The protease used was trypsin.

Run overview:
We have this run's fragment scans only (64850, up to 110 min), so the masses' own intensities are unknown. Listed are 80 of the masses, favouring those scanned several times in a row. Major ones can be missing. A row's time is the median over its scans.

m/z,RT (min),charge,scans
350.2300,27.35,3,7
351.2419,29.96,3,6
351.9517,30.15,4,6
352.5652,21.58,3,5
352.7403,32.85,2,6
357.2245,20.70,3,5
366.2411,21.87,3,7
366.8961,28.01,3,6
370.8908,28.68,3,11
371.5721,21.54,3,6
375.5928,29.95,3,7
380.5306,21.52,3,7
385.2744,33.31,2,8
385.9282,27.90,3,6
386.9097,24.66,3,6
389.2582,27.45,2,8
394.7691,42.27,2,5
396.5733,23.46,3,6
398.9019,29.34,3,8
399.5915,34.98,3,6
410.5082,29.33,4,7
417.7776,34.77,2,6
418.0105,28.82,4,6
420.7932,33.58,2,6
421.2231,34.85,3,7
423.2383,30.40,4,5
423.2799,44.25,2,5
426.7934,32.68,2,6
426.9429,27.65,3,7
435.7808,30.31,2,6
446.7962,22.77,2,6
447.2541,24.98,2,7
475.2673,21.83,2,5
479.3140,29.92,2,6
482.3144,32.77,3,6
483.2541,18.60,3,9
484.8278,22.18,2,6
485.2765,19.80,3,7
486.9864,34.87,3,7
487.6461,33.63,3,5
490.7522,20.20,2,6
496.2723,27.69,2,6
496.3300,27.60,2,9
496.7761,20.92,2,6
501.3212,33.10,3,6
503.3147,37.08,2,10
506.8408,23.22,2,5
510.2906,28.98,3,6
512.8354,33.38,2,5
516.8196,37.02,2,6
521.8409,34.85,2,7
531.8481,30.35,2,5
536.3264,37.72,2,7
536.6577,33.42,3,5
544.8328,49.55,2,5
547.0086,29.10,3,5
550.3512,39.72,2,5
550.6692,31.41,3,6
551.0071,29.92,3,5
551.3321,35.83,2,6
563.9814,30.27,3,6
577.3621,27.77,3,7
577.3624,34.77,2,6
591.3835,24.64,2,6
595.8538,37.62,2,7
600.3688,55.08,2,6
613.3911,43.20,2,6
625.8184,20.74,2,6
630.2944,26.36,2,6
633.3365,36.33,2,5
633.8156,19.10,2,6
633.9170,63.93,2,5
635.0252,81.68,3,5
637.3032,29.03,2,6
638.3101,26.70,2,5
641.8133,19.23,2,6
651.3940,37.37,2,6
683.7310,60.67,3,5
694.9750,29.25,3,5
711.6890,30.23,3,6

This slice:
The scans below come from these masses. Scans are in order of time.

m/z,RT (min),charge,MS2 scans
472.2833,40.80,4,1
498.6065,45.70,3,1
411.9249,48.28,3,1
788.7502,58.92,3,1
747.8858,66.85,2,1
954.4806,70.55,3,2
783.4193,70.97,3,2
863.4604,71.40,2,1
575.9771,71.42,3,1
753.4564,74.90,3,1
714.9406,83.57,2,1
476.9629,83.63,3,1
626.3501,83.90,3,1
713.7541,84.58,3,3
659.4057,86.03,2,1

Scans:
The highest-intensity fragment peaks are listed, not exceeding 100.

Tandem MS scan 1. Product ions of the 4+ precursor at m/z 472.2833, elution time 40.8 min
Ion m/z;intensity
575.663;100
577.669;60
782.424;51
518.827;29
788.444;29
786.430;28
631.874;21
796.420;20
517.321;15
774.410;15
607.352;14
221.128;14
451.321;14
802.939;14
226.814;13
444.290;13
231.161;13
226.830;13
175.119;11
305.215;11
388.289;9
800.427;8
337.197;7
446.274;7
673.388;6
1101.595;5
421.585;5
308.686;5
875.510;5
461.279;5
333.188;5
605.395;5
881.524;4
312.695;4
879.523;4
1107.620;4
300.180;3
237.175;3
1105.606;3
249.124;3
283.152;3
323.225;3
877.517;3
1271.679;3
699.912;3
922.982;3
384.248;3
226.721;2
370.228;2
Ion assignments: y1 (175.12) | b1++ (231.16) | cleaved tag (305.22) | b2++ (312.70) | y3 (333.19) | y9+++ (421.59) | y4 (446.27) | y7++ (518.83) | b2-NH3 (607.35) | y9++ (631.87)
Leading candidate: (tmtpro)-RYPEGTK(tmtpro)LTGR (0.99)

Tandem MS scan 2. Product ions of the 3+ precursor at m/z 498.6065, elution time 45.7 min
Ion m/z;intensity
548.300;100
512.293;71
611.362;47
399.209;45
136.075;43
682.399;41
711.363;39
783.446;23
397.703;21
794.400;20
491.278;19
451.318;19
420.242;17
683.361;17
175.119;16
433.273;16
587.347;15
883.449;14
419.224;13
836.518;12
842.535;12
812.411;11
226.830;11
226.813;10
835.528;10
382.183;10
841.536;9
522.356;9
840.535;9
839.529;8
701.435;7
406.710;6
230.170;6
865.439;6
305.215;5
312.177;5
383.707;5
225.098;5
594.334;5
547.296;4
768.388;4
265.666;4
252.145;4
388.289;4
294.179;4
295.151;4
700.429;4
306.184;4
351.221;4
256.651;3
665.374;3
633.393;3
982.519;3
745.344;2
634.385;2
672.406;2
Ion assignments: Y immonium (136.08) | y1 (175.12) | int SH (225.10) | y4++ (256.65) | y2-NH3 (295.15) | cleaved tag (305.22) | y5++ (306.18) | y2 (312.18) | y3-NH3 (382.18) | y3 (399.21) | b1 (420.24) | b2 (491.28) | y4 (512.29) | b3 (548.30) | y5-NH3 (594.33) | y5 (611.36) | y6-NH3 (665.37) | y6 (682.40) | b4 (711.36) | y7 (783.45) | b5-H2O (794.40) | b5 (812.41) | b6-H2O (865.44) | b6 (883.45) | b7 (982.52)
Leading candidate: (tmtpro)-DAGYTAVISHR (0.99)

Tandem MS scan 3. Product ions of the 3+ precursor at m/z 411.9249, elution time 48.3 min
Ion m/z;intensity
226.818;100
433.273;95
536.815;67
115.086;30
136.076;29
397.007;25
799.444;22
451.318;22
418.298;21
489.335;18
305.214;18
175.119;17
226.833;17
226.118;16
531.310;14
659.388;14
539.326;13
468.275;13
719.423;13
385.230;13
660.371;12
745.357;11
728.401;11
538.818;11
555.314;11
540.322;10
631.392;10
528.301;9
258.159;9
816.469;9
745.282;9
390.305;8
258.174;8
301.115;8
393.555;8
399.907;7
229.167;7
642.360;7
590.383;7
Ion assignments: y1 (175.12) | y4++ (258.17) | cleaved tag (305.21) | y3-NH3 (385.23) | a1 (390.31) | b1 (418.30) | b2 (489.34) | b3 (590.38) | b4 (719.42) | y6-NH3 (728.40) | y7-NH3 (799.44) | y7 (816.47)
Leading candidate: (tmtpro)-LATELARR (0.98)

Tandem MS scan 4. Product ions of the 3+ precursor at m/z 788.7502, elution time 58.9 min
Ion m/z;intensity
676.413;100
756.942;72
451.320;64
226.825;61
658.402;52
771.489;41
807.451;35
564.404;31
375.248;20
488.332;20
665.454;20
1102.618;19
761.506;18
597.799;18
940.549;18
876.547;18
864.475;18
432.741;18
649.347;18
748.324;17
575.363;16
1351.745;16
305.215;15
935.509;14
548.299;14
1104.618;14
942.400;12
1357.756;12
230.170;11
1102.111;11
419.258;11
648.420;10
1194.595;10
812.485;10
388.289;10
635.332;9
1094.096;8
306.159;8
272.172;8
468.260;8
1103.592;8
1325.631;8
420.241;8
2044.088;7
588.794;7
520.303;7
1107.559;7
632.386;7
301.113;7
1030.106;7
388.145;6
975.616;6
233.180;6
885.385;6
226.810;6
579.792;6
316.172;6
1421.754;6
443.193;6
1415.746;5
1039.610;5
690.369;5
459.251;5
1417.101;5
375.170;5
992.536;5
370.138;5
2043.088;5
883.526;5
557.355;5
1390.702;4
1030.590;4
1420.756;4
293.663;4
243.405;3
Ion assignments: int GAGD (301.11) | cleaved tag (305.22) | int SMVG (375.17) | y1 (451.32) | b2 (520.30) | y2 (564.40) | y3-NH3 (648.42) | y3 (665.45) | b4-H2O (690.37) | b5 (807.45) | y4 (812.49) | b6 (864.48) | y6-CH4SO (876.55) | y5 (883.53) | b7 (935.51) | y6 (940.55) | y7-CH4SO (975.62) | b8 (992.54) | y7 (1039.61) | b9 (1107.56) | b10 (1194.60) | b11 (1325.63)
Leading candidate: (tmtpro)-SQSTVGAGDSMVGAM(ox)TLK(tmtpro) (0.99)

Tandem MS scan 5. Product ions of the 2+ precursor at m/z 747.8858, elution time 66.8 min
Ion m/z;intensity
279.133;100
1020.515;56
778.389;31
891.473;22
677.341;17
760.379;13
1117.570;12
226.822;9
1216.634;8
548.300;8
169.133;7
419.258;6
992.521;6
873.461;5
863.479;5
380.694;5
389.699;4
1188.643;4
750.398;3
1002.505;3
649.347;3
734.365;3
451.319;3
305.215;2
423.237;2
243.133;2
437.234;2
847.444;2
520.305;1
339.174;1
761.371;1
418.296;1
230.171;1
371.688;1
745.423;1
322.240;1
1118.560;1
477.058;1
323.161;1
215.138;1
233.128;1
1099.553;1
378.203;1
Ion assignments: int TL (215.14) | int LE (243.13) | y2 (279.13) | cleaved tag (305.22) | y3 (378.20) | b1 (419.26) | a2 (520.31) | b2 (548.30) | a3 (649.35) | b3 (677.34) | a4 (750.40) | b4-H2O (760.38) | b4 (778.39) | a5 (863.48) | b5-H2O (873.46) | b5 (891.47) | a6 (992.52) | b6-H2O (1002.51) | b6 (1020.52) | b7-H2O (1099.55) | b7 (1117.57) | a8 (1188.64) | b8 (1216.63)
Leading candidate: (tmtpro)-NEETLEPVPY (0.99)

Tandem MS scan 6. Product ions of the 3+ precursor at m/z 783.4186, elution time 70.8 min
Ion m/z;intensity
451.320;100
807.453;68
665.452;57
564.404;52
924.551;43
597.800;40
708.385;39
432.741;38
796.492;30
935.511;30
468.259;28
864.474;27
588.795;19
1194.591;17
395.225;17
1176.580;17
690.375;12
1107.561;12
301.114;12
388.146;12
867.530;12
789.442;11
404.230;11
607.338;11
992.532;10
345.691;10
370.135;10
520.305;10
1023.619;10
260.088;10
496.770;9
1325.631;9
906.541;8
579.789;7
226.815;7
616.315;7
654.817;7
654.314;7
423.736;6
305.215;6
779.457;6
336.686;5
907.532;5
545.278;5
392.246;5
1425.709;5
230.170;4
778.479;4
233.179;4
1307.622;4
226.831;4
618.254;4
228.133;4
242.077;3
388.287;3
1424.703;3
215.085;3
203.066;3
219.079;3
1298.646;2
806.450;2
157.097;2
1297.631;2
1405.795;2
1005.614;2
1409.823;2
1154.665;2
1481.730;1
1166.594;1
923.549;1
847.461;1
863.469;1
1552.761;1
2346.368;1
Against scan 4, this peptide measures about 15.99 Da lighter. Shared peaks include scan 4's b7, b8, b9, b10, b11, y1, y2 and y3. Shifted by that mass: that scan's y4 to 796.49, y5 to 867.53, y6 to 924.55, y7 to 1023.62.
Ion assignments: int VG (157.10) | int DS (203.07) | int SM (219.08) | int VGA (228.13) | int GDS-H2O (242.08) | int GDS (260.09) | int GAGD (301.11) | cleaved tag (305.22) | b1 (392.25) | y1 (451.32) | b2 (520.31) | y2 (564.40) | b3 (607.34) | y3 (665.45) | b4-H2O (690.38) | b4 (708.39) | y4-H2O (778.48) | a5 (779.46) | b5-H2O (789.44) | y4 (796.49) | b5 (807.45) | b6 (864.47) | y5 (867.53) | y6-H2O (906.54) | y6-NH3 (907.53) | y6 (924.55) | b7 (935.51) | b8 (992.53) | y7-H2O (1005.61) | y7 (1023.62) | b9 (1107.56) | y8 (1154.67) | a10 (1166.59) | b10-H2O (1176.58) | b10 (1194.59) | a11 (1297.63) | b11-H2O (1307.62) | b11 (1325.63) | b12 (1424.70) | b12 iso1 (1425.71) | b13 (1481.73) | b14 (1552.76)
Leading candidate: (tmtpro)-SQSTVGAGDSMVGAMTLK(tmtpro) (0.99)

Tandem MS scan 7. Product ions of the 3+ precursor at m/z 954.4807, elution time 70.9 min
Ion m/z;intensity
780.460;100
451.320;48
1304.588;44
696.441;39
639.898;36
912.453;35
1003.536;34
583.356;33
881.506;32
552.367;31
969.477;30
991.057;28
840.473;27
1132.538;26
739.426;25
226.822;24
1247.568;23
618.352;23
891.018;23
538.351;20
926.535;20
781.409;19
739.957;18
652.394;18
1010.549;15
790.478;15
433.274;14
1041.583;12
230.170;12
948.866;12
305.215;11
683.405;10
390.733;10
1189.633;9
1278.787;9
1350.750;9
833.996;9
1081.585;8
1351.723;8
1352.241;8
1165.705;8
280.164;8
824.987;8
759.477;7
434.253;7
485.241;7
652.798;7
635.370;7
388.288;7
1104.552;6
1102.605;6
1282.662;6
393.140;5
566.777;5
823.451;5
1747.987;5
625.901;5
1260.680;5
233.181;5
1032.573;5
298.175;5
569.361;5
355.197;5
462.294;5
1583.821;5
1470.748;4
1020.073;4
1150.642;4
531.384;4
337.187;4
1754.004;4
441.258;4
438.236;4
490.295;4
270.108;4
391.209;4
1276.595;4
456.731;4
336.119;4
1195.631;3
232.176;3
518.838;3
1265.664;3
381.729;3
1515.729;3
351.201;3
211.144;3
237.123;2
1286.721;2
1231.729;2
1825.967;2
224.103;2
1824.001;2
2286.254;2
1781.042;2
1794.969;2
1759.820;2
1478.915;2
Ion assignments: int N(deam)GP (270.11) | int PLS-H2O (280.16) | int PLS (298.18) | cleaved tag (305.22) | int GYN(deam) (336.12) | int GPLS (355.20) | int GYN(deam)G (393.14) | b1 (433.27) | y1 (451.32) | a2 (462.29) | b2 (490.30) | y2 (538.35) | b4 (618.35) | y3-NH3 (635.37) | y3 (652.39) | y4 (739.43) | b5 (781.41) | y5-NH3 (823.45) | y5 (840.47) | b6 (912.45) | b7 (969.48) | y6 (1003.54) | y7 (1102.61) | a8 (1104.55) | b8 (1132.54) | y8 (1189.63) | b9 (1247.57) | y9 (1260.68) | a10 (1276.60) | b10 (1304.59) | b15 (1759.82)
Leading candidate: (tmtpro)-QGGAYMGYN(deam)GPLSASVYTSNSK(tmtpro) (0.99)

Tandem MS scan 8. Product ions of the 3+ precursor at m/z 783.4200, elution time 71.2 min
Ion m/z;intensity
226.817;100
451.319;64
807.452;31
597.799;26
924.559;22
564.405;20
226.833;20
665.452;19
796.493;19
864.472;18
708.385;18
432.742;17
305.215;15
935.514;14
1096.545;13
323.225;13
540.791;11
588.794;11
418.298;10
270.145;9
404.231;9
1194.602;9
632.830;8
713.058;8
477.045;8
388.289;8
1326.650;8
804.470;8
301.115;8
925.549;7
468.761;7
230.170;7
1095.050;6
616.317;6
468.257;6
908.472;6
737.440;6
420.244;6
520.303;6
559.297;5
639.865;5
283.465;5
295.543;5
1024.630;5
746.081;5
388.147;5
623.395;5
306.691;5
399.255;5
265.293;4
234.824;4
The same precursor as scan 6 and at about the same time. The peaks in common include that scan's b6, b7, b10, y1, y2, y3, y4 and y6.
Ion assignments: int GAGD (301.12) | cleaved tag (305.22) | y1 (451.32) | b2 (520.30) | y2 (564.41) | y3 (665.45) | b4 (708.39) | y4 (796.49) | b5 (807.45) | b6 (864.47) | y6 (924.56) | b7 (935.51) | b10 (1194.60)
Leading candidate: (tmtpro)-SQSTVGAGDSMVGAMTLK(tmtpro) (0.99)

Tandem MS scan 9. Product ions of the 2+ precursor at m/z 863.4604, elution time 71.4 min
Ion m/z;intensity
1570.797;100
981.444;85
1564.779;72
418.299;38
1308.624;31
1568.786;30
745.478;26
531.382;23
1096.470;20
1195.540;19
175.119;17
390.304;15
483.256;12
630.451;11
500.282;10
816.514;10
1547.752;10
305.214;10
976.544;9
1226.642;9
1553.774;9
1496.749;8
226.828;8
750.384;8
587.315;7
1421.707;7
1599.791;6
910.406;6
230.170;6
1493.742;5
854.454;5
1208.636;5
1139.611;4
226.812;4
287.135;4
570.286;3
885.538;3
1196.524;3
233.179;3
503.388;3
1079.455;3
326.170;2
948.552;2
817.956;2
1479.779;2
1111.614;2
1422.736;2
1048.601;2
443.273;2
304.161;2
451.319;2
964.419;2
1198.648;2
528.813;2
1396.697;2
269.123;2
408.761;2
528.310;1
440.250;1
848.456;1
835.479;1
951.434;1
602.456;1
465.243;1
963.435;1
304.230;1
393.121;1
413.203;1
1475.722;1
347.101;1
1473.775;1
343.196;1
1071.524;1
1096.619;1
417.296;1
Ion assignments: y1 (175.12) | y2-NH3 (287.14) | y2 (304.16) | cleaved tag (305.21) | int PVE (326.17) | int DAC(cam) (347.10) | a1 (390.30) | int SPVE (413.20) | b1 (418.30) | y4-NH3 (483.26) | y4 (500.28) | a2 (503.39) | b2 (531.38) | y5-NH3 (570.29) | y5 (587.32) | a3 (602.46) | b3 (630.45) | b4 (745.48) | y6 (750.38) | b5 (816.51) | precursor-H2O++ (854.45) | y7 (910.41) | a6 (948.55) | y8-H2O (963.44) | y8-NH3 (964.42) | b6 (976.54) | y8 (981.44) | y9-NH3 (1079.46) | y9 (1096.47) | a7 (1111.61) | b7 (1139.61) | y10 (1195.54) | a8 (1198.65) | b8-H2O (1208.64) | b8 (1226.64) | y11 (1308.62)
Leading candidate: (tmtpro)-LLVDAC(cam)YSPVER (0.99)

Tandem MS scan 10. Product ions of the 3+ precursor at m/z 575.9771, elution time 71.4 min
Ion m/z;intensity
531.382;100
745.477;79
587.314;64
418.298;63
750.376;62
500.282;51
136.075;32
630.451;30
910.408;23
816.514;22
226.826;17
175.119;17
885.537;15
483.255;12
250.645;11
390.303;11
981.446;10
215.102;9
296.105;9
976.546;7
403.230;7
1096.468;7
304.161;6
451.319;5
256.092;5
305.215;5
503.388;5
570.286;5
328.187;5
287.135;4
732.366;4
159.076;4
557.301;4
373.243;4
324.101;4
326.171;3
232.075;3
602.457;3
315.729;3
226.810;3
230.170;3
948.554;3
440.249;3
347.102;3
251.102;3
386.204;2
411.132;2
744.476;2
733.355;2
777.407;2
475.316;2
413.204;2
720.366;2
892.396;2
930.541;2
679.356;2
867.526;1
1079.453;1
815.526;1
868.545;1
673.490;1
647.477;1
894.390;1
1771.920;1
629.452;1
The same neutral mass as scan 9, in a different charge state and at about the same time. Shared peaks include scan 9's y1, y2, y4, y5, y6, y7, y8 and y9.
Ion assignments: Y immonium (136.08) | y1 (175.12) | int VD (215.10) | int AC(cam) (232.08) | y4++ (250.65) | int YS (251.10) | y2-NH3 (287.14) | int C(cam)Y-CO (296.11) | y2 (304.16) | cleaved tag (305.22) | int C(cam)Y (324.10) | int PVE (326.17) | int LVD (328.19) | int DAC(cam) (347.10) | y3-NH3 (386.20) | a1 (390.30) | y3 (403.23) | int C(cam)YS (411.13) | int SPVE (413.20) | b1 (418.30) | y4-NH3 (483.26) | y4 (500.28) | a2 (503.39) | b2 (531.38) | y5-NH3 (570.29) | y5 (587.31) | a3 (602.46) | b3 (630.45) | y6-H2O (732.37) | y6-NH3 (733.36) | b4 (745.48) | y6 (750.38) | b5 (816.51) | y7-H2O (892.40) | y7 (910.41) | a6 (948.55) | b6 (976.55) | y8 (981.45) | y9-NH3 (1079.45) | y9 (1096.47)
Leading candidate: (tmtpro)-LLVDAC(cam)YSPVER (0.99)

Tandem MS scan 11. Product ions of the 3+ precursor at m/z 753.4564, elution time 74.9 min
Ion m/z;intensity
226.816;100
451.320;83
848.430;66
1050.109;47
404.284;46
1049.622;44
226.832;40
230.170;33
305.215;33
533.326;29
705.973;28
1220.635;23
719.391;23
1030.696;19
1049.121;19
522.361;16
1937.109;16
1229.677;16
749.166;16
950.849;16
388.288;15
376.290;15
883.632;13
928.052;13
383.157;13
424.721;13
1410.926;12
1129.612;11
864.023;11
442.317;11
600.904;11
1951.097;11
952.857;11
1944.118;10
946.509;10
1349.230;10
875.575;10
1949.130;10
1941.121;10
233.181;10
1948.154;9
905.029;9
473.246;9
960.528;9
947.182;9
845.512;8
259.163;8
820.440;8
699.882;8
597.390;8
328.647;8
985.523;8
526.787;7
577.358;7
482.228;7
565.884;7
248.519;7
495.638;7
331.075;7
Ion assignments: cleaved tag (305.22) | a1 (376.29) | b1 (404.28) | y2++ (442.32) | y1 (451.32) | b2 (533.33) | y5++ (600.90) | y7++ (705.97) | b4 (719.39) | a5 (820.44) | b5 (848.43) | y2 (883.63) | y11++ (928.05) | y3 (1030.70) | b8 (1129.61) | y7 (1410.93)
Leading candidate: (tmtpro)-VQ(deam)GEEPLAVFK(tmtpro)K(tmtpro) (0.99)

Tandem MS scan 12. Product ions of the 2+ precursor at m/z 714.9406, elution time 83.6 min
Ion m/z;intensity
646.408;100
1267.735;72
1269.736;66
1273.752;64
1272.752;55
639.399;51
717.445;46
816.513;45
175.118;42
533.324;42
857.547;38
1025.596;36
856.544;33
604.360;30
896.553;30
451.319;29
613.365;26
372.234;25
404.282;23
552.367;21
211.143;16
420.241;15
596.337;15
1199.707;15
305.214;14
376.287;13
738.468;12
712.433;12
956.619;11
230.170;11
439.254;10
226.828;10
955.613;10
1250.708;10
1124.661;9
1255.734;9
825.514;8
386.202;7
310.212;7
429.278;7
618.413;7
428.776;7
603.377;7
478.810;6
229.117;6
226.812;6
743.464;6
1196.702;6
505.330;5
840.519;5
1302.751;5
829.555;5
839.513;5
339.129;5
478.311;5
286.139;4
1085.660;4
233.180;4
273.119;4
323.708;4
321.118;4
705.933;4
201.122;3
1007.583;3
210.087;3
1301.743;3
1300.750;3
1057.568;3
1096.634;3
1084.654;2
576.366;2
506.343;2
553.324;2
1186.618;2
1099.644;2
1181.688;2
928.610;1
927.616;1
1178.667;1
Ion assignments: y1 (175.12) | y2-NH3 (273.12) | cleaved tag (305.21) | int IVP (310.21) | a1 (376.29) | y3-NH3 (386.20) | b1 (404.28) | int PILD (439.25) | a2 (505.33) | b2 (533.32) | a3 (576.37) | y5-NH3 (596.34) | b3 (604.36) | y5 (613.37) | precursor-H2O++ (705.93) | y6 (712.43) | b4 (717.45) | b5 (816.51) | y7 (825.51) | y8 (896.55) | y9-H2O (1007.58) | y9 (1025.60)
Leading candidate: (tmtpro)-VEAIVPILDR (0.99)
Looks chimeric with: (tmtpro)-DLLPLVEGC(cam)TVSTK(tmtpro), charge 3, m/z 714.08; its peaks: y1 (451.32) | y2 (552.37) | y3 (639.40) | b3 (646.41) | y4 (738.47) | b4 (743.46) | y5 (839.51) | b5 (856.54) | b6 (955.61) | b7 (1084.65)

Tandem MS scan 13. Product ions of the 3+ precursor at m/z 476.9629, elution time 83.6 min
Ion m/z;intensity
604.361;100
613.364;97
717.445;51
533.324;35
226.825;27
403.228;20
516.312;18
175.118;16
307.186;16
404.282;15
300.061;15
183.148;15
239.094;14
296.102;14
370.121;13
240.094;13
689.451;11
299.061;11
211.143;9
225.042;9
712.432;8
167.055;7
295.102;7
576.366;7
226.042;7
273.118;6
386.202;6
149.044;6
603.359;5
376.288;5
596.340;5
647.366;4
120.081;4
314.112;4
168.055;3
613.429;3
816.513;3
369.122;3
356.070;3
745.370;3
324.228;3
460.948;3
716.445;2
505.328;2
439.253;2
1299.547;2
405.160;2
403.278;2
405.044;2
The same neutral mass as scan 12, in a different charge state and at about the same time. Recurring here: that scan's b1, b2, b3, b4, b5, y1, y5 and y6.
Ion assignments: y1 (175.12) | int PI-CO (183.15) | int PI (211.14) | y2-NH3 (273.12) | y5++ (307.19) | int PIL (324.23) | a1 (376.29) | y3-NH3 (386.20) | y3 (403.23) | b1 (404.28) | int PILD (439.25) | a2 (505.33) | y4 (516.31) | b2 (533.32) | a3 (576.37) | y5-NH3 (596.34) | b3 (604.36) | y5 (613.36) | a4 (689.45) | y6 (712.43) | b4 (717.45) | b5 (816.51)
Leading candidate: (tmtpro)-VEAIVPILDR (0.99)

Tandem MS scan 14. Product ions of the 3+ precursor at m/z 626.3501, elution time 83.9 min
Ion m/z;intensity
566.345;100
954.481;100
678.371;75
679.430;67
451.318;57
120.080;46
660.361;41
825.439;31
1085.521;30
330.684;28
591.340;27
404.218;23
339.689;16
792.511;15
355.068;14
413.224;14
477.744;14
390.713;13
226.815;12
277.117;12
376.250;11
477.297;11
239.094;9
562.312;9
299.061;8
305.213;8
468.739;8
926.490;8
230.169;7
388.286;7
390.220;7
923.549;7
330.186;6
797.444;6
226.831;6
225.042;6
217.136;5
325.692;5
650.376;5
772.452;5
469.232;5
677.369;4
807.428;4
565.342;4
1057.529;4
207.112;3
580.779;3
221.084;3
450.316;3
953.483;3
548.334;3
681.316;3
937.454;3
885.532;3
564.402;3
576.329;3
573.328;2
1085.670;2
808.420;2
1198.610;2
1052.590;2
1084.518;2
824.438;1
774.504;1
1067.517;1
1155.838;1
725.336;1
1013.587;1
Ion assignments: F immonium (120.08) | int FE (277.12) | cleaved tag (305.21) | b1 (376.25) | y1 (451.32) | b2 (477.30) | y2-H2O (548.33) | y2 (566.35) | b3-H2O (573.33) | b3 (591.34) | a4 (650.38) | b4-H2O (660.36) | b4 (678.37) | y3 (679.43) | y4-H2O (774.50) | y4 (792.51) | a5 (797.44) | b5-H2O (807.43) | b5-NH3 (808.42) | b5 (825.44) | y5 (923.55) | a6 (926.49) | b6-NH3 (937.45) | b6 (954.48) | y6 (1052.59) | a7 (1057.53) | b7-H2O (1067.52) | b7 (1085.52) | b8 (1198.61)
Leading candidate: (tmtpro)-ATNSFEMLLDK(tmtpro) (0.75); (tmtpro)-ATNSFEMILDK(tmtpro) (0.20)

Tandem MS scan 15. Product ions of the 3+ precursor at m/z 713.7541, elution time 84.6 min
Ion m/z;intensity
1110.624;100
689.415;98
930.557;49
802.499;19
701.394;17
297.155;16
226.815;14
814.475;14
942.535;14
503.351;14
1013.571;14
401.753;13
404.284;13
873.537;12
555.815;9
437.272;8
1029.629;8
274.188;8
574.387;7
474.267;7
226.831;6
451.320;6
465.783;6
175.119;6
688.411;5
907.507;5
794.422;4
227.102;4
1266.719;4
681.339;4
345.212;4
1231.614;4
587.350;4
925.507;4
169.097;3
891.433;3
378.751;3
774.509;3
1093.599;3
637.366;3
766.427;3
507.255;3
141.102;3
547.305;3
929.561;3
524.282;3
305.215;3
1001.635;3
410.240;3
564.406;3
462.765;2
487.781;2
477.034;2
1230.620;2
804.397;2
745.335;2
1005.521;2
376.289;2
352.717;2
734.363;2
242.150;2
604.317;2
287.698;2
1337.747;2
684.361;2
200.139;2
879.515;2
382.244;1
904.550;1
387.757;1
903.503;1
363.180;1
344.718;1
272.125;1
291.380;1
Ion assignments: int PA-CO (141.10) | int PA (169.10) | y1 (175.12) | int QI (242.15) | y2 (274.19) | int PAQ (297.16) | cleaved tag (305.22) | a1 (376.29) | b1 (404.28) | int PAQI (410.24) | y8-H2O++ (462.77) | y4 (474.27) | b2 (503.35) | int PAQIN (524.28) | y10-NH3++ (547.31) | y10++ (555.82) | b3 (574.39) | y5 (587.35) | int PAQINI (637.37) | y6-NH3 (684.36) | b4 (689.42) | y6 (701.39) | a5 (774.51) | b5 (802.50) | y7 (814.48) | b6 (873.54) | y8-NH3 (925.51) | b7 (930.56) | y8 (942.54) | a8 (1001.64) | y9 (1013.57) | b8 (1029.63) | y10-NH3 (1093.60) | y10 (1110.62) | y12 (1266.72) | y13 (1337.75)
Leading candidate: (tmtpro)-VVADIAGVPAQINIAEVR (0.99)

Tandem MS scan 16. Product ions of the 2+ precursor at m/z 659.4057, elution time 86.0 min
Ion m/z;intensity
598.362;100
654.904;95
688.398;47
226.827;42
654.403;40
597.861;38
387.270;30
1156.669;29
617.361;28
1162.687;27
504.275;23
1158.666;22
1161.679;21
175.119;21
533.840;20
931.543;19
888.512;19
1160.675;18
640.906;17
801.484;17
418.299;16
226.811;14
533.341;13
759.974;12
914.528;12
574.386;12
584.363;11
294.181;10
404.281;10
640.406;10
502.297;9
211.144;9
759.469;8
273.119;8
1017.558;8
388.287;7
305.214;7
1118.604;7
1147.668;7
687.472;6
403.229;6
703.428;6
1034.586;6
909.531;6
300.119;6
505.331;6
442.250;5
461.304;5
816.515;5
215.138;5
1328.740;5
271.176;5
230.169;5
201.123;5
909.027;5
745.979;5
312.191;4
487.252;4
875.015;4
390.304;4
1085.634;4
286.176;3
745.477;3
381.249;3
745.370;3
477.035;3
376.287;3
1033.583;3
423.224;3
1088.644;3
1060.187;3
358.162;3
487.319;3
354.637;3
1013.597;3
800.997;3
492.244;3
Ion assignments: y1 (175.12) | y2-NH3 (271.18) | cleaved tag (305.21) | a1 (376.29) | y3 (387.27) | b1 (404.28) | b2 (461.30) | y4 (502.30) | b3 (574.39) | b4 (687.47) | b5 (816.52) | y8 (914.53) | b6 (931.54)
Leading candidate: (tmtpro)-VGLIEDVLR (0.90)
Looks chimeric with: (tmtpro)-LSEK(tmtpro)ELPLTESLALTIDR, charge 4, m/z 659.89; its peaks: y3 (403.23) | y4 (504.28) | b2 (505.33) | y5 (617.36) | y6 (688.40) | y7 (801.48) | y8 (888.51) | y9 (1017.56) | y10 (1118.60) | y12 (1328.74)

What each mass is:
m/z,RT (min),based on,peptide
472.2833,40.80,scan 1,(tmtpro)-RYPEGTK(tmtpro)LTGR
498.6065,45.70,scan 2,(tmtpro)-DAGYTAVISHR
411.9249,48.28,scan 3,(tmtpro)-LATELARR
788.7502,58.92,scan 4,(tmtpro)-SQSTVGAGDSMVGAM(ox)TLK(tmtpro)
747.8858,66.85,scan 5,(tmtpro)-NEETLEPVPY
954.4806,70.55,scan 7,(tmtpro)-QGGAYMGYN(deam)GPLSASVYTSNSK(tmtpro)
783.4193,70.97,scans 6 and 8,(tmtpro)-SQSTVGAGDSMVGAMTLK(tmtpro)
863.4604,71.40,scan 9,(tmtpro)-LLVDAC(cam)YSPVER
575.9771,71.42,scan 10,(tmtpro)-LLVDAC(cam)YSPVER
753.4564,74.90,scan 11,(tmtpro)-VQ(deam)GEEPLAVFK(tmtpro)K(tmtpro)
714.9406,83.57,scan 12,(tmtpro)-VEAIVPILDR
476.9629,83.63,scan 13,(tmtpro)-VEAIVPILDR
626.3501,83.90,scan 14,(tmtpro)-ATNSFEMLLDK(tmtpro) (I or L uncertain)
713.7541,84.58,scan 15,(tmtpro)-VVADIAGVPAQINIAEVR
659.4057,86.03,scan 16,(tmtpro)-VGLIEDVLR